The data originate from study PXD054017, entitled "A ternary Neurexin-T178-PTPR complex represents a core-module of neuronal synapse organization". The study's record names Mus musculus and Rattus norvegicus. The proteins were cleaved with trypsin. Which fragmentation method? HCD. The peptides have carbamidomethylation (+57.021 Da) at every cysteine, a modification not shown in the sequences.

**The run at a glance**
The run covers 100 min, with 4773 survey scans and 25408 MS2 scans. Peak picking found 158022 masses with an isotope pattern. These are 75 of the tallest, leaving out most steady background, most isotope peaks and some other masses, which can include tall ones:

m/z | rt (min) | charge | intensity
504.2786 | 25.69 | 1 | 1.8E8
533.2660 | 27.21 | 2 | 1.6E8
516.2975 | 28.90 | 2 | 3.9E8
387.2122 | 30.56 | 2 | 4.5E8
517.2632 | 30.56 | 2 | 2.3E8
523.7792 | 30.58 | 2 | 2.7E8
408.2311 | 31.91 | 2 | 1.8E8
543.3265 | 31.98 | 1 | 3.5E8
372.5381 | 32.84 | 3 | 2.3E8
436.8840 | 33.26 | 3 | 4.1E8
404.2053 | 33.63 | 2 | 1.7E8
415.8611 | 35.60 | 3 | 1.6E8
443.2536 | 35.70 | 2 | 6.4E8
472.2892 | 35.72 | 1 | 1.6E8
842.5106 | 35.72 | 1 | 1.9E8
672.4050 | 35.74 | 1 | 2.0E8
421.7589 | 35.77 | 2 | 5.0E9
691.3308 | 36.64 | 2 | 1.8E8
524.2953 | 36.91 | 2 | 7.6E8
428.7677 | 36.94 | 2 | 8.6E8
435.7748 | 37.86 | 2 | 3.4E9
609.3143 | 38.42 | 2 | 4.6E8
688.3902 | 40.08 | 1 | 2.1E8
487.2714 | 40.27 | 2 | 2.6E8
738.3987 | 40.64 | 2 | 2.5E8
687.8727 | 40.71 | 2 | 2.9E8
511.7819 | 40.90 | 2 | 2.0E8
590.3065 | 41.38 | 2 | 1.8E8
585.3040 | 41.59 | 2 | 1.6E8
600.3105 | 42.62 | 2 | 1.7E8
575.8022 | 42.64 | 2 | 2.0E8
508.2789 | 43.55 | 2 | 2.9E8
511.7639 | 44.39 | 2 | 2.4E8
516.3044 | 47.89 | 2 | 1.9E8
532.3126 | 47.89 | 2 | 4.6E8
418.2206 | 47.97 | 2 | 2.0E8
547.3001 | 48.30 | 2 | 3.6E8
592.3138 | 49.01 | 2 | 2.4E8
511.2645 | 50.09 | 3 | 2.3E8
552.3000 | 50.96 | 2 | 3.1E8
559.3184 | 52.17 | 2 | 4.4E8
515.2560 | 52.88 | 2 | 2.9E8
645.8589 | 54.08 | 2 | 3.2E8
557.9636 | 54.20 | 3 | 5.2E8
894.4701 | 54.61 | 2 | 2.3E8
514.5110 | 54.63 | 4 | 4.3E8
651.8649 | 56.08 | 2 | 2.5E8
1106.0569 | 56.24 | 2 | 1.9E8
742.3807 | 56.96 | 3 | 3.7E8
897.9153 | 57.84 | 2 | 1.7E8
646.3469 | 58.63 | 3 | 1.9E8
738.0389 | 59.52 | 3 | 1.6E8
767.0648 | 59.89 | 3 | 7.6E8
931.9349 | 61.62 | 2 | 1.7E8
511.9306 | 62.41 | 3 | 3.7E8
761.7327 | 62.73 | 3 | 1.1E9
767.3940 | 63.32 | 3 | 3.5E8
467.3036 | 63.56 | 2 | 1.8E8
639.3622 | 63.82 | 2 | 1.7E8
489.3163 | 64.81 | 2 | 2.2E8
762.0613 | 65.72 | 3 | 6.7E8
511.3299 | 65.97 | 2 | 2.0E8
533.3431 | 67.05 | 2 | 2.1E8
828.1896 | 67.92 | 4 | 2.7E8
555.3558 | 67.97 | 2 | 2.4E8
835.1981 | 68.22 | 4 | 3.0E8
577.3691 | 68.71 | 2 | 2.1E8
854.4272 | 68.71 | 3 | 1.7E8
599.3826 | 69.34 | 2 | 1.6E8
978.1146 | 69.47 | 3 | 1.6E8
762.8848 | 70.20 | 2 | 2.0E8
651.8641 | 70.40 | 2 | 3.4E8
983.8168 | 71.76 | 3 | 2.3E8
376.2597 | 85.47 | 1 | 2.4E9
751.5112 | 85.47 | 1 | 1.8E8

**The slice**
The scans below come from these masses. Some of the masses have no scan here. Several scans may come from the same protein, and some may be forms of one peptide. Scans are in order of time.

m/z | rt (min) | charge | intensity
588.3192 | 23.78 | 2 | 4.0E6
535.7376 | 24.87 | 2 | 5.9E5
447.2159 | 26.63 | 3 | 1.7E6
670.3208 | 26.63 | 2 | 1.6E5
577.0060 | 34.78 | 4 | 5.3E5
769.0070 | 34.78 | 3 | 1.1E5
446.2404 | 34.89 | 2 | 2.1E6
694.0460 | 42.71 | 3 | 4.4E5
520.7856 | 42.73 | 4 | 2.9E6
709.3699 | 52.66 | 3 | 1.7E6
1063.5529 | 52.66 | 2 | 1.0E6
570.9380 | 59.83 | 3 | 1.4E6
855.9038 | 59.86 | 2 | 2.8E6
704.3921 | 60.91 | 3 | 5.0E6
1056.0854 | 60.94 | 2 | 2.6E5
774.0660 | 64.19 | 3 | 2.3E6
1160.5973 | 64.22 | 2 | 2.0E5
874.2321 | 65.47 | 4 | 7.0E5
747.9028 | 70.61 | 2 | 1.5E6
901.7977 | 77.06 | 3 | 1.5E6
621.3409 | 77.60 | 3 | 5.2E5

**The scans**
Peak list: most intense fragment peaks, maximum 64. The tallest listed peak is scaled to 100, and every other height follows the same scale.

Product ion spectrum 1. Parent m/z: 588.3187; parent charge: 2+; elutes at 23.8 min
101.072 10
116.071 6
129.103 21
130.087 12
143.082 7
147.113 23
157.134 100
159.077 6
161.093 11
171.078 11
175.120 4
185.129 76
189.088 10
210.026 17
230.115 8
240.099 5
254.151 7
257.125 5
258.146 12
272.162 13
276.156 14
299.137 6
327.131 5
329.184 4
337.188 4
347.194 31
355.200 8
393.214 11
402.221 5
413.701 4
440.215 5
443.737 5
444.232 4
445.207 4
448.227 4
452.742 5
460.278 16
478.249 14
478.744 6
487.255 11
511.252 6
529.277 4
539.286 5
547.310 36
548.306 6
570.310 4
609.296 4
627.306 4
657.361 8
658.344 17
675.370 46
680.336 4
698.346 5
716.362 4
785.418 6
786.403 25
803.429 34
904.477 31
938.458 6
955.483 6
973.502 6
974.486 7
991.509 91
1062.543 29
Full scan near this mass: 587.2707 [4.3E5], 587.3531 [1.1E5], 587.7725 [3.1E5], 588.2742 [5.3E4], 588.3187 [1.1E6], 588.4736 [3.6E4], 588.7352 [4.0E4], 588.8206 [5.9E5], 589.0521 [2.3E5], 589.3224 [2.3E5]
Putative peptide: LASTQQSLAEK, very strong
Protein: ERC protein 2 (Erc2, Q6PH08, Mus musculus)
Peaks accounted for: 101.072 is imm(Q), 129.103 is y1-H2O+, 130.087 is y1-NH3+, 147.113 is y1+, 157.134 is a2+, 159.077 is internal AS, 161.093 is internal ST-CO, 171.078 is internal ST-H2O, 185.129 is b2+, 189.088 is internal ST, 230.115 is internal TQ, 254.151 is b3-H2O+, 257.125 is internal QQ, 258.146 is y2-H2O+, 272.162 is b3+, 276.156 is y2+, 329.184 is y3-H2O+, 347.194 is y3+, 355.200 is b4-H2O+, 393.214 is y7-H2O++, 402.221 is y7++, 443.737 is y8-H2O++, 444.232 is y8-NH3++, 445.207 is internal STQQ, 452.742 is y8++, 460.278 is y4+, 487.255 is y9-H2O++, 547.310 is y5+, 657.361 is y6-H2O+, 658.344 is y6-NH3+, 675.370 is y6+, 698.346 is b7-H2O+, 716.362 is b7+, 785.418 is y7-H2O+, 786.403 is y7-NH3+, 803.429 is y7+, 904.477 is y8+, 973.502 is y9-H2O+, 974.486 is y9-NH3+, 991.509 is y9+, 1062.543 is y10+

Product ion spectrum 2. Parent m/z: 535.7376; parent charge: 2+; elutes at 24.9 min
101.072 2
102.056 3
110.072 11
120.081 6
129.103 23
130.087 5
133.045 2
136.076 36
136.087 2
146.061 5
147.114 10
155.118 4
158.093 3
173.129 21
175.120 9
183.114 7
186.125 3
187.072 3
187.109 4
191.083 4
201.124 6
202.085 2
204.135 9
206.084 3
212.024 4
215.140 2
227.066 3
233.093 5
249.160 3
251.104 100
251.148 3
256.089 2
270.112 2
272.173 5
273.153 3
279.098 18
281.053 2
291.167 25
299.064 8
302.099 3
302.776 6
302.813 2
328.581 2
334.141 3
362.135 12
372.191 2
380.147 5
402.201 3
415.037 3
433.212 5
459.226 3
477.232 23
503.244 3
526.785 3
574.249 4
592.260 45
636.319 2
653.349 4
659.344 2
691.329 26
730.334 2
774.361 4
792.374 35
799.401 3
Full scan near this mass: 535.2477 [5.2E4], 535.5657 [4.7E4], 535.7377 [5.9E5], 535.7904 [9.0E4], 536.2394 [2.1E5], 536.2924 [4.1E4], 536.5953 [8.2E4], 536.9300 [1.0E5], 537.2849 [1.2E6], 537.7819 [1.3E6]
Putative peptide: DYTVDGESGK, very strong
Protein: Signal recognition particle subunit SRP68 (Srp68, A0A8I6G2B2, Rattus norvegicus)
Peaks accounted for: 102.056 is imm(E), 129.103 is y1-H2O+, 130.087 is y1-NH3+, 136.076 is imm(Y), 147.114 is y1+, 173.129 is internal TV-CO, 183.114 is internal TV-H2O, 186.125 is y2-H2O+, 187.072 is internal GE, 187.109 is y2-NH3+, 201.124 is internal TV, 204.135 is y2+, 251.104 is a2+, 273.153 is y3-H2O+, 279.098 is b2+, 291.167 is y3+, 302.099 is internal DGE, 362.135 is b3-H2O+, 380.147 is b3+, 402.201 is y4-H2O+, 459.226 is y5-H2O+, 477.232 is y5+, 574.249 is y6-H2O+, 592.260 is y6+, 691.329 is y7+, 774.361 is y8-H2O+, 792.374 is y8+

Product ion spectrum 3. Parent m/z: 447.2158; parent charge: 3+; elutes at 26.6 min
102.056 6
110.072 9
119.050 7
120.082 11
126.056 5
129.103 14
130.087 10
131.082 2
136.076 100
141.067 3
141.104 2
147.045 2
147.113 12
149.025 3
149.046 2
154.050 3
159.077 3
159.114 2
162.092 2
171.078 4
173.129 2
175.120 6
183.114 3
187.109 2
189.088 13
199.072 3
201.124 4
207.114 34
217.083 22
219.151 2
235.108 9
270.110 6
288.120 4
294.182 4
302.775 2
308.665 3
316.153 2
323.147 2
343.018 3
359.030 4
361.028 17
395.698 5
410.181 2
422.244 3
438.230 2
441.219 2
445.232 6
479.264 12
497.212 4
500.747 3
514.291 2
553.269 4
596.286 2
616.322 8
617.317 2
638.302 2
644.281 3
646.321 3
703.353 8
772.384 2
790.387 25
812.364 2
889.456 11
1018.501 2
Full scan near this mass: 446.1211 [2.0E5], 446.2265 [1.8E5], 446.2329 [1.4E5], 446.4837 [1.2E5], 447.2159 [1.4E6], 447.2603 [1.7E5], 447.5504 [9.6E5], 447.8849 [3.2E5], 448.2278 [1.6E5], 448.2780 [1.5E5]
Putative peptide: YASEVSSHGGAFK, very strong
Protein: Signal recognition particle subunit SRP68 (Srp68, A0A8I6G2B2, Rattus norvegicus)
Peaks accounted for: 102.056 is imm(E), 110.072 is imm(H), 120.082 is imm(F), 129.103 is y1-H2O+, 130.087 is y1-NH3+, 131.082 is internal AS-CO, 136.076 is imm(Y), 141.067 is internal AS-H2O, 147.113 is y1+, 159.077 is internal AS, 159.114 is internal VS-CO, 183.114 is y3++, 187.109 is internal VS, 189.088 is internal SE-CO, 199.072 is internal SE-H2O, 207.114 is a2+, 217.083 is internal SE, 235.108 is b2+, 270.110 is internal ASE-H2O, 288.120 is internal ASE, 294.182 is y2+, 308.665 is y6++, 316.153 is internal SEV, 323.147 is internal HGGA, 395.698 is y8++, 422.244 is y4+, 445.232 is y9++, 479.264 is y5+, 500.747 is y10-H2O++, 553.269 is y11++, 616.322 is y6+, 703.353 is y7+, 772.384 is y8-H2O+, 790.387 is y8+, 889.456 is y9+, 1018.501 is y10+

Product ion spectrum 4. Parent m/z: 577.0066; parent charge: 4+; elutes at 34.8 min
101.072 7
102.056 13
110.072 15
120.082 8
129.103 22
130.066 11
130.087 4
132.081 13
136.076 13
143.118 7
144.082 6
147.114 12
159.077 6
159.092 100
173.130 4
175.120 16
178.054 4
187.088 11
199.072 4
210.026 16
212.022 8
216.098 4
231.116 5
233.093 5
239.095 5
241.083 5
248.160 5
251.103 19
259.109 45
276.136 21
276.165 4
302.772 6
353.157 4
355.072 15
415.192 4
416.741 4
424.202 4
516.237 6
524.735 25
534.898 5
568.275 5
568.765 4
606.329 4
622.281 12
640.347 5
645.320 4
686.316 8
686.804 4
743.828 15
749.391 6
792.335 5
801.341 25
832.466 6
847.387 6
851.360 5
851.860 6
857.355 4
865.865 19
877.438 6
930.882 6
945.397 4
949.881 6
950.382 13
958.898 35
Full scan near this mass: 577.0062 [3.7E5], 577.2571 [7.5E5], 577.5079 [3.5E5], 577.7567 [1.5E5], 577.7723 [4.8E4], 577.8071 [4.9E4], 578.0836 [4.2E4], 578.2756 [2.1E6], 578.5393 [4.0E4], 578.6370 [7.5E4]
Putative peptide: SQHSNHRPSPDQDDEEGIWA, very strong
Protein: ERC protein 2 (Erc2, Q6PH08, Mus musculus)
Peaks accounted for: 101.072 is imm(Q), 102.056 is imm(E), 110.072 is imm(H), 159.092 is imm(W), 199.072 is b2-NH3+, 216.098 is b2+, 276.136 is y2+, 353.157 is b3+, 415.192 is b11+++, 424.202 is b7++, 516.237 is b9++, 622.281 is b11++, 686.316 is b12++, 743.828 is b13++, 792.335 is b14-H2O++, 801.341 is b14++, 847.387 is b7+, 857.355 is b15-NH3++, 865.865 is b15++, 949.881 is b17-H2O++, 950.382 is b17-NH3++, 958.898 is b17++

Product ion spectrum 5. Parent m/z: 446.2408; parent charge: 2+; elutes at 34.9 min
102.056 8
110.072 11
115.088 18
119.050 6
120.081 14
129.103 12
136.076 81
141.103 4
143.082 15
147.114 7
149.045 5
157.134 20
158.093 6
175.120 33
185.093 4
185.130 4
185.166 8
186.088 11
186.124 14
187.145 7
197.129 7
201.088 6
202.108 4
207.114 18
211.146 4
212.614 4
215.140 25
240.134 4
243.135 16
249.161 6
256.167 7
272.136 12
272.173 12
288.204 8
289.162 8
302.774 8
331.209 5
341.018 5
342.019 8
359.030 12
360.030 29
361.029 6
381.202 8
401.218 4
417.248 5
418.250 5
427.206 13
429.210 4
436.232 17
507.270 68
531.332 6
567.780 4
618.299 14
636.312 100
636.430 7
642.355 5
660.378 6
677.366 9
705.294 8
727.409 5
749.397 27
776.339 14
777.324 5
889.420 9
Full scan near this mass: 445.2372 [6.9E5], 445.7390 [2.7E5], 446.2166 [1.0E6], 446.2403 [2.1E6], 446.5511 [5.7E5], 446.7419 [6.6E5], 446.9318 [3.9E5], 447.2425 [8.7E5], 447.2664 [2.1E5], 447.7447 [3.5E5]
Putative peptide: AAIEAFNR, very strong
Protein: Signal recognition particle subunit SRP68 (Srp68, A0A8I6G2B2, Rattus norvegicus)
Peaks accounted for: 102.056 is imm(E), 115.088 is a2+, 120.081 is imm(F), 143.082 is b2+, 157.134 is internal AI-CO, 158.093 is y1-NH3+, 175.120 is y1+, 185.130 is internal AI, 201.088 is internal EA, 215.140 is internal IE-CO, 243.135 is internal IE, 256.167 is b3+, 272.136 is y2-NH3+, 289.162 is y2+, 436.232 is y3+, 507.270 is y4+, 618.299 is y5-H2O+, 636.312 is y5+, 749.397 is y6+

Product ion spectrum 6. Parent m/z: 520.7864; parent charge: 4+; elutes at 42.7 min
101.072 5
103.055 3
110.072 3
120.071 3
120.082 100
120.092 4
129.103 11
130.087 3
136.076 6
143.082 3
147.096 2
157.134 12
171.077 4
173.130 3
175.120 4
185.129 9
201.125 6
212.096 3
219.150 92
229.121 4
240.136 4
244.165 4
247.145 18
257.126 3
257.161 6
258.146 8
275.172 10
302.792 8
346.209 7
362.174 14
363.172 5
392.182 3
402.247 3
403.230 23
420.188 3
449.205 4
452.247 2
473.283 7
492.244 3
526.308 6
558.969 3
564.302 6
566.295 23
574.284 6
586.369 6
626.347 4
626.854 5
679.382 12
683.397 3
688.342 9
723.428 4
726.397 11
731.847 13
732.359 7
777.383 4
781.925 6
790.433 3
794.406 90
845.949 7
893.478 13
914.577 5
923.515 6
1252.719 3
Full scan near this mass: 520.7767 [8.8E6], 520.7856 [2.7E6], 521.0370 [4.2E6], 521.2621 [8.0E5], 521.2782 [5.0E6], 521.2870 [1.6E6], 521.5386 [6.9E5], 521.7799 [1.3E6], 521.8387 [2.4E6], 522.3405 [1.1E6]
Putative peptide: LASTQQSLAEKEAHLANLR, strong
Protein: ERC protein 2 (Erc2, Q6PH08, Mus musculus)
Peaks accounted for: 101.072 is imm(Q), 110.072 is imm(H), 157.134 is a2+, 175.120 is y1+, 185.129 is b2+, 244.165 is a3+, 402.247 is y3+, 473.283 is y4+, 526.308 is y9++, 586.369 is y5+, 626.347 is y11++, 626.854 is y11++ isotope, 723.428 is y6+, 726.397 is y13++, 781.925 is y14-NH3++, 790.433 is y14++, 845.949 is y15-NH3++, 923.515 is y8+
Probable co-eluting peptide: FVDLYGAQK, 2+, precursor 520.78. Ions: 247.145 is b2+, 275.172 is y2+, 346.209 is y3+, 362.174 is b3+, 403.230 is y4+, 566.295 is y5+, 679.382 is y6+, 794.406 is y7+, 893.478 is y8+

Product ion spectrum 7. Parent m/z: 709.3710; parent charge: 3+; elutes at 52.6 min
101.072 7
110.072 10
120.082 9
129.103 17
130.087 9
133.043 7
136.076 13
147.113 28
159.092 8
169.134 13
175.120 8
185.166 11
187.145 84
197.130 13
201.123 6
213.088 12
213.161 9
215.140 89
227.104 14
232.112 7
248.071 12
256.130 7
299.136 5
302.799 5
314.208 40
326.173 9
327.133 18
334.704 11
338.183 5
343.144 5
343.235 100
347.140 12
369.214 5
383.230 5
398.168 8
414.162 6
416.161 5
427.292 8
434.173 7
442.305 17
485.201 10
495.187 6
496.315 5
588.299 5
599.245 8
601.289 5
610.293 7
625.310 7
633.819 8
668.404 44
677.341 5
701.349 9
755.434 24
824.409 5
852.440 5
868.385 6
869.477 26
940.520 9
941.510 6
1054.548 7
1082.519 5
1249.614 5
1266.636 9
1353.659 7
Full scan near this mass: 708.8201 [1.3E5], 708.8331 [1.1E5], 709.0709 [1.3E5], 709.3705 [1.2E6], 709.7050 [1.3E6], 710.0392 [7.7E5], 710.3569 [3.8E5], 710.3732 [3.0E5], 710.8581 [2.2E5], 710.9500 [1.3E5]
Putative peptide: TLVLSCVSPDNANSPEVPVK, very strong
Protein: Plexin-A4 (Plxna4, D3ZES7, Rattus norvegicus)
Peaks accounted for: 129.103 is y1-H2O+, 130.087 is y1-NH3+, 133.043 is imm(C(cam)), 147.113 is y1+, 185.166 is internal LV-CO, 187.145 is a2+, 197.130 is b2-H2O+, 201.123 is internal LS, 213.088 is internal PD, 213.161 is internal LV, 215.140 is b2+, 227.104 is internal PE, 248.071 is internal SC, 299.136 is internal NSP, 314.208 is b3+, 326.173 is internal PEV, 327.133 is internal PDN, 334.704 is y6++, 343.235 is y3+, 347.140 is internal SCV, 369.214 is y7-H2O++, 398.168 is internal PDNA, 414.162 is internal SPDN, 427.292 is b4+, 434.173 is internal SCVS, 442.305 is y4+, 496.315 is b5-H2O+, 599.245 is internal PDNANS, 625.310 is y12-NH3++, 633.819 is y12++, 668.404 is y6+, 677.341 is y13++, 755.434 is y7+, 852.440 is y8-NH3+, 869.477 is y8+, 940.520 is y9+, 1054.548 is y10+, 1249.614 is y12-NH3+, 1266.636 is y12+, 1353.659 is y13+

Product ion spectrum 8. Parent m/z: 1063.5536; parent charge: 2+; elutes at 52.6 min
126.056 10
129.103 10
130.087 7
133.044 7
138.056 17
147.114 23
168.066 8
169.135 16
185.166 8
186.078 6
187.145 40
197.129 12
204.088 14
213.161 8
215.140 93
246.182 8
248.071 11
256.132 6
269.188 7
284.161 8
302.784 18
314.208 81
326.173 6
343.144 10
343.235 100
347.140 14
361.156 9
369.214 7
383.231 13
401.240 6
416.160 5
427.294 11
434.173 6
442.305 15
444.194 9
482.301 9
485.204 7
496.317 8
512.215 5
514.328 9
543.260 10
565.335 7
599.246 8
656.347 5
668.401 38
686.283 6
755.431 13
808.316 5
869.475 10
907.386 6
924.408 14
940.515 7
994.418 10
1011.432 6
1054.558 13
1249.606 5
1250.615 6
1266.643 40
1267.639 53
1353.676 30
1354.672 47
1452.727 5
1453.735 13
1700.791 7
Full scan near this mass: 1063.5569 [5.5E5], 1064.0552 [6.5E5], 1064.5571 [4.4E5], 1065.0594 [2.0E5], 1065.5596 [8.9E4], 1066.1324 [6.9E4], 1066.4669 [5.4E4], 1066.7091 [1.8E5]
The same neutral mass as scan 7, at another charge and at about the same time. Recurring here: that scan's y4+, y6+, y7+, y8+, y9+, y10+, y12+ and y13+.
Putative peptide: TLVLSCVSPDNANSPEVPVK, very strong
Protein: Plexin-A4 (Plxna4, D3ZES7, Rattus norvegicus)
Peaks accounted for: 129.103 is y1-H2O+, 130.087 is y1-NH3+, 133.044 is imm(C(cam)), 147.114 is y1+, 185.166 is internal LV-CO, 187.145 is a2+, 197.129 is b2-H2O+, 213.161 is internal LV, 215.140 is b2+, 246.182 is y2+, 248.071 is internal SC, 284.161 is internal VSP, 314.208 is b3+, 326.173 is internal PEV, 343.144 is internal LSC-H2O, 343.235 is y3+, 347.140 is internal SCV, 361.156 is internal LSC, 427.294 is b4+, 434.173 is internal SCVS, 442.305 is y4+, 444.194 is internal CVSP, 496.317 is b5-H2O+, 512.215 is internal PDNAN, 514.328 is b5+, 599.246 is internal PDNANS, 656.347 is b6-H2O+, 668.401 is y6+, 755.431 is y7+, 869.475 is y8+, 940.515 is y9+, 1054.558 is y10+, 1249.606 is y12-NH3+, 1250.615 is y12-NH3+ isotope, 1266.643 is y12+, 1267.639 is y12+ isotope, 1353.676 is y13+, 1354.672 is y13+ isotope, 1452.727 is y14+

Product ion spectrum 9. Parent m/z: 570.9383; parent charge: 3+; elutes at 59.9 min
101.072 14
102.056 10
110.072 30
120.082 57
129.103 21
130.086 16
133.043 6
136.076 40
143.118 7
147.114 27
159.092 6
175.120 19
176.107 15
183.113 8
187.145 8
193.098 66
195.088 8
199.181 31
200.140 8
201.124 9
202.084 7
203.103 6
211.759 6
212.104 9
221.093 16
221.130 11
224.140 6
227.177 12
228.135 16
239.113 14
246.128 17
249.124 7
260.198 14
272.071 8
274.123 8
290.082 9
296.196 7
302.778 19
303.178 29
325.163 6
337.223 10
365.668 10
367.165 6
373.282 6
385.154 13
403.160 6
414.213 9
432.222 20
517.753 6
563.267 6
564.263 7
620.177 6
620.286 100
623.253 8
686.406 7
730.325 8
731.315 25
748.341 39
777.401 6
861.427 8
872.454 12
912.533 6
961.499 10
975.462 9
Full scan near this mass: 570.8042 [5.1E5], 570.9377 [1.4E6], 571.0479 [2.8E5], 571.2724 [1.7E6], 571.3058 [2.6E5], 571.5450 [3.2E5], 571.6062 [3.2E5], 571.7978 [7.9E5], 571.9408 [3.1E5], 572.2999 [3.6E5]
Putative peptide: GYECILNIQGMEQR, very strong
Protein: Plexin-A4 (Plxna4, D3ZES7, Rattus norvegicus)
Peaks accounted for: 101.072 is imm(Q), 102.056 is imm(E), 133.043 is imm(C(cam)), 136.076 is imm(Y), 175.120 is y1+, 193.098 is a2+, 199.181 is internal IL-CO, 200.140 is internal LN-CO, 221.093 is b2+, 227.177 is internal IL, 228.135 is internal LN, 246.128 is internal CI-CO, 272.071 is internal EC-H2O, 274.123 is internal CI, 290.082 is internal EC, 303.178 is y2+, 365.668 is y6-H2O++, 414.213 is y3-H2O+, 432.222 is y3+, 563.267 is y4+, 620.286 is y5+, 623.253 is b5+, 730.325 is y6-H2O+, 731.315 is y6-NH3+, 748.341 is y6+, 861.427 is y7+, 975.462 is y8+

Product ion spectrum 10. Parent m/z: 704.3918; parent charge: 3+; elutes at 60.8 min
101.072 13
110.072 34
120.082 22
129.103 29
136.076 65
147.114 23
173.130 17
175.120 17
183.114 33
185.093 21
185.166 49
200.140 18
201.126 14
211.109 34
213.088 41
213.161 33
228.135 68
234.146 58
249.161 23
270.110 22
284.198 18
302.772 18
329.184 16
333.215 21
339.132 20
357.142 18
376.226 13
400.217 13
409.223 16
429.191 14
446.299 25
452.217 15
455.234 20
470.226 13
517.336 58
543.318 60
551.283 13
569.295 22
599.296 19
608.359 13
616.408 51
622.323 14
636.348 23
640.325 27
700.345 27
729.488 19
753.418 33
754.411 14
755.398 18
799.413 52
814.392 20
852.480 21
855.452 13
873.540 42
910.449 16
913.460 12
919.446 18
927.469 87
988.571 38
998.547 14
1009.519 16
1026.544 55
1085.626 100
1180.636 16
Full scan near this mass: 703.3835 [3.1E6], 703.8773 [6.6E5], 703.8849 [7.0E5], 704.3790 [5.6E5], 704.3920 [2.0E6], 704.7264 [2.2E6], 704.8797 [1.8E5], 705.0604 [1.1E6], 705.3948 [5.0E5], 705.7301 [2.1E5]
Putative peptide: LNTVAHYQVPDGSLVALVSK, very strong
Protein: Plexin-A4 (Plxna4, D3ZES7, Rattus norvegicus)
Peaks accounted for: 101.072 is imm(Q), 110.072 is imm(H), 129.103 is y1-H2O+, 136.076 is imm(Y), 147.114 is y1+, 173.130 is internal TV-CO, 183.114 is internal TV-H2O, 185.093 is internal PD-CO, 185.166 is internal LV-CO, 200.140 is a2+, 201.126 is internal TV, 211.109 is b2-NH3+, 213.088 is internal PD, 213.161 is internal LV, 228.135 is b2+, 234.146 is y2+, 270.110 is internal PDG, 284.198 is internal LVA, 329.184 is b3+, 333.215 is y3+, 357.142 is internal PDGS, 409.223 is internal TVAH, 429.191 is internal HYQ, 446.299 is y4+, 455.234 is b8-H2O++, 470.226 is internal PDGSL, 517.336 is y5+, 543.318 is y11++, 569.295 is internal PDGSLV, 616.408 is y6+, 636.348 is b6+, 729.488 is y7+, 799.413 is b7+, 873.540 is y9+, 910.449 is b8-NH3+, 927.469 is b8+, 988.571 is y10+, 998.547 is a9+, 1009.519 is b9-NH3+, 1026.544 is b9+, 1085.626 is y11+

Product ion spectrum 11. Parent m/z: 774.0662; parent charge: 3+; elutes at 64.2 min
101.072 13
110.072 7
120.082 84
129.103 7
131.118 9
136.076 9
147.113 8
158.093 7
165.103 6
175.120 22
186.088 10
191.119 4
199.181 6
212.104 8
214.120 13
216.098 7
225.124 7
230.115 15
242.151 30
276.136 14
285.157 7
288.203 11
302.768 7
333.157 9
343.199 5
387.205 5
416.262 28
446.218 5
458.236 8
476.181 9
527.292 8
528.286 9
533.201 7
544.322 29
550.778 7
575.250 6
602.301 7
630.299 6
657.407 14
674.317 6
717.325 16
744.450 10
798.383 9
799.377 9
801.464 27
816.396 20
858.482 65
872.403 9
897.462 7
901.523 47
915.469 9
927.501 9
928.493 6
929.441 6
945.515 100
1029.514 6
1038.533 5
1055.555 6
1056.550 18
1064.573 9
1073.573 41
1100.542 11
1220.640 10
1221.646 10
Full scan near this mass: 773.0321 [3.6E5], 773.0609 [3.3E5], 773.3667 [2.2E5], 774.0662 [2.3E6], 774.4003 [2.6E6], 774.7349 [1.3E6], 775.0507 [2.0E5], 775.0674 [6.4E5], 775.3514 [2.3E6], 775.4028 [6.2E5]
Putative peptide: IQTQMDVVNAFQSGGSIQGALR, very strong
Protein: Isoform C of Plasma membrane calcium-transporting ATPase 1 (Atp2b1, P11505-4, Rattus norvegicus) (or a close relative)
Peaks accounted for: 101.072 is imm(Q), 120.082 is imm(F), 158.093 is y1-NH3+, 175.120 is y1+, 186.088 is internal NA, 212.104 is internal QT-H2O, 214.120 is internal VN, 216.098 is internal QS, 225.124 is b2-NH3+, 230.115 is internal QT, 242.151 is b2+, 276.136 is internal FQ, 285.157 is internal VNA, 288.203 is y2+, 333.157 is internal NAF, 343.199 is b3+, 416.262 is y4+, 476.181 is internal TQMD, 527.292 is y5-NH3+, 528.286 is y11-H2O++, 544.322 is y5+, 602.301 is b5+, 657.407 is y6+, 717.325 is b6+, 744.450 is y7+, 798.383 is b7-H2O+, 799.377 is b7-NH3+, 801.464 is y8+, 816.396 is b7+, 858.482 is y9+, 897.462 is b8-H2O+, 915.469 is b8+, 927.501 is y10-H2O+, 928.493 is y10-NH3+, 945.515 is y10+, 1029.514 is b9+, 1055.555 is y11-H2O+, 1056.550 is y11-NH3+, 1073.573 is y11+, 1100.542 is b10+, 1220.640 is y12+, 1221.646 is y12+ isotope

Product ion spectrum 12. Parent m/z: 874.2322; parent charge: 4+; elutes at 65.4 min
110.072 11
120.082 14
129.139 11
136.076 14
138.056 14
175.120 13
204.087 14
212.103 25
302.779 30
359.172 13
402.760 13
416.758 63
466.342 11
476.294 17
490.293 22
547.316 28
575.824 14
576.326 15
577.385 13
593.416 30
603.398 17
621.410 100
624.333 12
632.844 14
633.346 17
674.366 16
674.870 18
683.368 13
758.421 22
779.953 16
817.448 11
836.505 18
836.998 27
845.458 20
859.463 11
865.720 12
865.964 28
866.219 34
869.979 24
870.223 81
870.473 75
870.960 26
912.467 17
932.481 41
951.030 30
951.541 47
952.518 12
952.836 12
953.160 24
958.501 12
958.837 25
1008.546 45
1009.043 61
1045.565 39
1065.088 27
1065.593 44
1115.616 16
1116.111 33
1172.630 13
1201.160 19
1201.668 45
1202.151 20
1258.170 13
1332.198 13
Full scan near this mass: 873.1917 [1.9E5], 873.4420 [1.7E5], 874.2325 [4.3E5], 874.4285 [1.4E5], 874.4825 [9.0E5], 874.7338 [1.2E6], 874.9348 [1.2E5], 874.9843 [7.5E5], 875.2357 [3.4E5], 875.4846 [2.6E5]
Putative peptide: unknown

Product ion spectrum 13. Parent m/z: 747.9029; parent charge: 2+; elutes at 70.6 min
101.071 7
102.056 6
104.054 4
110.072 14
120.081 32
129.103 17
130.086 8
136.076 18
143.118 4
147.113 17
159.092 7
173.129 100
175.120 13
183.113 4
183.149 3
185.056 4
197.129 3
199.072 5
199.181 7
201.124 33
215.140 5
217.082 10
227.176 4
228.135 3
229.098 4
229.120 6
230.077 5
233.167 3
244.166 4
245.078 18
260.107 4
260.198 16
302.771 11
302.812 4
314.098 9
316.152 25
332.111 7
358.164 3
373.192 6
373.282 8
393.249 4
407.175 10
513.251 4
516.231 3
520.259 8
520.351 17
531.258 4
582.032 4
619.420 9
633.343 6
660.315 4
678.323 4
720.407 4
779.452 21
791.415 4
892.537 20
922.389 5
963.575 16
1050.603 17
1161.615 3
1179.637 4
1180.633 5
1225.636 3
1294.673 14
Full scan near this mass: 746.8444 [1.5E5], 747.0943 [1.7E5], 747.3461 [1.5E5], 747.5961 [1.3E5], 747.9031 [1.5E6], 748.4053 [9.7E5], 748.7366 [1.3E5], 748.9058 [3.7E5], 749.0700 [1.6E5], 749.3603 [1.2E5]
Putative peptide: SLDESALCVFILK, very strong
Protein: Plexin-A4 (Plxna4, D3ZES7, Rattus norvegicus)
Peaks accounted for: 102.056 is imm(E), 120.081 is imm(F), 129.103 is y1-H2O+, 130.086 is y1-NH3+, 147.113 is y1+, 173.129 is a2+, 183.113 is b2-H2O+, 199.072 is internal ES-H2O, 199.181 is internal IL-CO, 201.124 is b2+, 217.082 is internal ES, 227.176 is internal IL, 229.120 is internal LD, 245.078 is internal DE, 260.107 is internal CV, 260.198 is y2+, 314.098 is internal DES-H2O, 316.152 is b3+, 332.111 is internal DES, 358.164 is internal LDE, 373.192 is internal LCV, 373.282 is y3+, 407.175 is internal CVF, 520.259 is internal LCVF, 520.351 is y4+, 619.420 is y5+, 779.452 is y6+, 892.537 is y7+, 963.575 is y8+, 1050.603 is y9+, 1294.673 is y11+

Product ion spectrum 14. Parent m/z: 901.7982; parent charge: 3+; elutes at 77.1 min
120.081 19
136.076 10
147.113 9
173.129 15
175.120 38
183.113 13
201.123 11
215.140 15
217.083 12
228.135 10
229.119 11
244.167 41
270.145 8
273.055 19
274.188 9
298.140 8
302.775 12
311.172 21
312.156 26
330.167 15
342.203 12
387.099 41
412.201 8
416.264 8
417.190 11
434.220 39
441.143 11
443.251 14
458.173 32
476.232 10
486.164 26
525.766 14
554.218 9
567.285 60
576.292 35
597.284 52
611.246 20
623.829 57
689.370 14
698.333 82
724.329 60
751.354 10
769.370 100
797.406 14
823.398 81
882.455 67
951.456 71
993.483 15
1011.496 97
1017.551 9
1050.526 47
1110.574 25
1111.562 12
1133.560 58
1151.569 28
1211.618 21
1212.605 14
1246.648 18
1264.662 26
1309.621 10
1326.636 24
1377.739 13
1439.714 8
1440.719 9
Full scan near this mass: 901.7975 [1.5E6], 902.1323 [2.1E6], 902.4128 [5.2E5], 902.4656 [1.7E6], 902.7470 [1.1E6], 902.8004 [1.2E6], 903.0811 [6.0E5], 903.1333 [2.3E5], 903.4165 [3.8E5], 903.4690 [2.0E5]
Putative peptide: no peptide assigned

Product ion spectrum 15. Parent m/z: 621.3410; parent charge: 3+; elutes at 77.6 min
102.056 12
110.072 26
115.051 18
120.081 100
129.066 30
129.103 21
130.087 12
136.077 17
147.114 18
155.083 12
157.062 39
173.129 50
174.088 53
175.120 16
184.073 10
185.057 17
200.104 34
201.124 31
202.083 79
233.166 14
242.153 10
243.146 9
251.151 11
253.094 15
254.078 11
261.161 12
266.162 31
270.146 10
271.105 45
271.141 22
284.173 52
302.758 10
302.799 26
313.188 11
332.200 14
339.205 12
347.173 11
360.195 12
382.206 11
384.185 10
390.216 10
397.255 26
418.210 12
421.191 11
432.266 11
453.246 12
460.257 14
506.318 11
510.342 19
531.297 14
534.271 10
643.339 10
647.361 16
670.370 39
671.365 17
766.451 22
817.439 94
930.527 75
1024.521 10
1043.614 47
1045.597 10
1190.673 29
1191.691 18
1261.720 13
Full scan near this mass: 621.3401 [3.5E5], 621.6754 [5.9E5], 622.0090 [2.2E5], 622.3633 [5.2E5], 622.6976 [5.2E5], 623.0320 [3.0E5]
Putative peptide: NSSLAGAAFLLFCLLHK, very strong
Protein: ATP-binding cassette sub-family D member 3 (Abcd3, P16970, Rattus norvegicus)
Peaks accounted for: 110.072 is imm(H), 120.081 is imm(F), 129.066 is internal AG, 129.103 is y1-H2O+, 130.087 is y1-NH3+, 147.114 is y1+, 173.129 is internal SL-CO, 174.088 is a2+, 184.073 is b2-H2O+, 185.057 is b2-NH3+, 200.104 is internal AGA, 201.124 is internal SL, 202.083 is b2+, 233.166 is internal FL-CO, 242.153 is internal LAG, 251.151 is internal LH, 261.161 is internal FL, 266.162 is y2-H2O+, 271.105 is b3-H2O+, 271.141 is internal AGAA, 284.173 is y2+, 313.188 is internal LAGA, 332.200 is internal AFL, 347.173 is internal GAAF, 384.185 is b4-H2O+, 397.255 is y3+, 421.191 is internal LFC, 510.342 is y4+, 670.370 is y5+, 817.439 is y6+, 930.527 is y7+, 1043.614 is y8+, 1190.673 is y9+, 1261.720 is y10+

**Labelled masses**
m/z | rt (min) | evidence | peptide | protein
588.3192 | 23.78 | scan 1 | LASTQQSLAEK | Erc2
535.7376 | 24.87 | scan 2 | DYTVDGESGK | Srp68
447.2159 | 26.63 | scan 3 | YASEVSSHGGAFK | Srp68
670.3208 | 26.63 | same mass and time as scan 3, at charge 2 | YASEVSSHGGAFK | Srp68
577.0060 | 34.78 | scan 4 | SQHSNHRPSPDQDDEEGIWA | Erc2
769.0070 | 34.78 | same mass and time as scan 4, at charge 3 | SQHSNHRPSPDQDDEEGIWA | Erc2
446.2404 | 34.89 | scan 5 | AAIEAFNR | Srp68
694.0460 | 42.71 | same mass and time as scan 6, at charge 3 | LASTQQSLAEKEAHLANLR | Erc2
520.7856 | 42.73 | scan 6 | LASTQQSLAEKEAHLANLR | Erc2
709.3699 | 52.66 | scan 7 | TLVLSCVSPDNANSPEVPVK | Plxna4
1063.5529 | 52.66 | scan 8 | TLVLSCVSPDNANSPEVPVK | Plxna4
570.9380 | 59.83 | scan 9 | GYECILNIQGMEQR | Plxna4
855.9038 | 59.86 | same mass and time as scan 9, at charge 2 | GYECILNIQGMEQR | Plxna4
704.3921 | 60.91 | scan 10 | LNTVAHYQVPDGSLVALVSK | Plxna4
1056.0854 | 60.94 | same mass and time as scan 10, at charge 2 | LNTVAHYQVPDGSLVALVSK | Plxna4
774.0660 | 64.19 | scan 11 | IQTQMDVVNAFQSGGSIQGALR | Atp2b1 (or a close relative)
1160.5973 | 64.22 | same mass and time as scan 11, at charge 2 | IQTQMDVVNAFQSGGSIQGALR | Atp2b1 (or a close relative)
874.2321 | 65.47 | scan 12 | unknown | -
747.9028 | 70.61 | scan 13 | SLDESALCVFILK | Plxna4
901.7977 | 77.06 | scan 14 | unknown | -
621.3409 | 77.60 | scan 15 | NSSLAGAAFLLFCLLHK | Abcd3

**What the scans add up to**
- Scans 1, 4 and 6: 3 peptides of ERC protein 2 (Erc2, Q6PH08, Mus musculus). These scans cover residues 823-841 and 938-957 of its 957 residues.
- Scans 2, 3 and 5: 3 peptides of Signal recognition particle subunit SRP68 (Srp68, A0A8I6G2B2, Rattus norvegicus). These scans cover residues 273-280, 430-439 and 559-571 of its 693 residues.
- Scans 7, 8, 9, 10 and 13: 4 peptides of Plexin-A4 (Plxna4, D3ZES7, Rattus norvegicus). These scans cover residues 348-360, 735-748, 1498-1517 and 1580-1599 of its 1893 residues.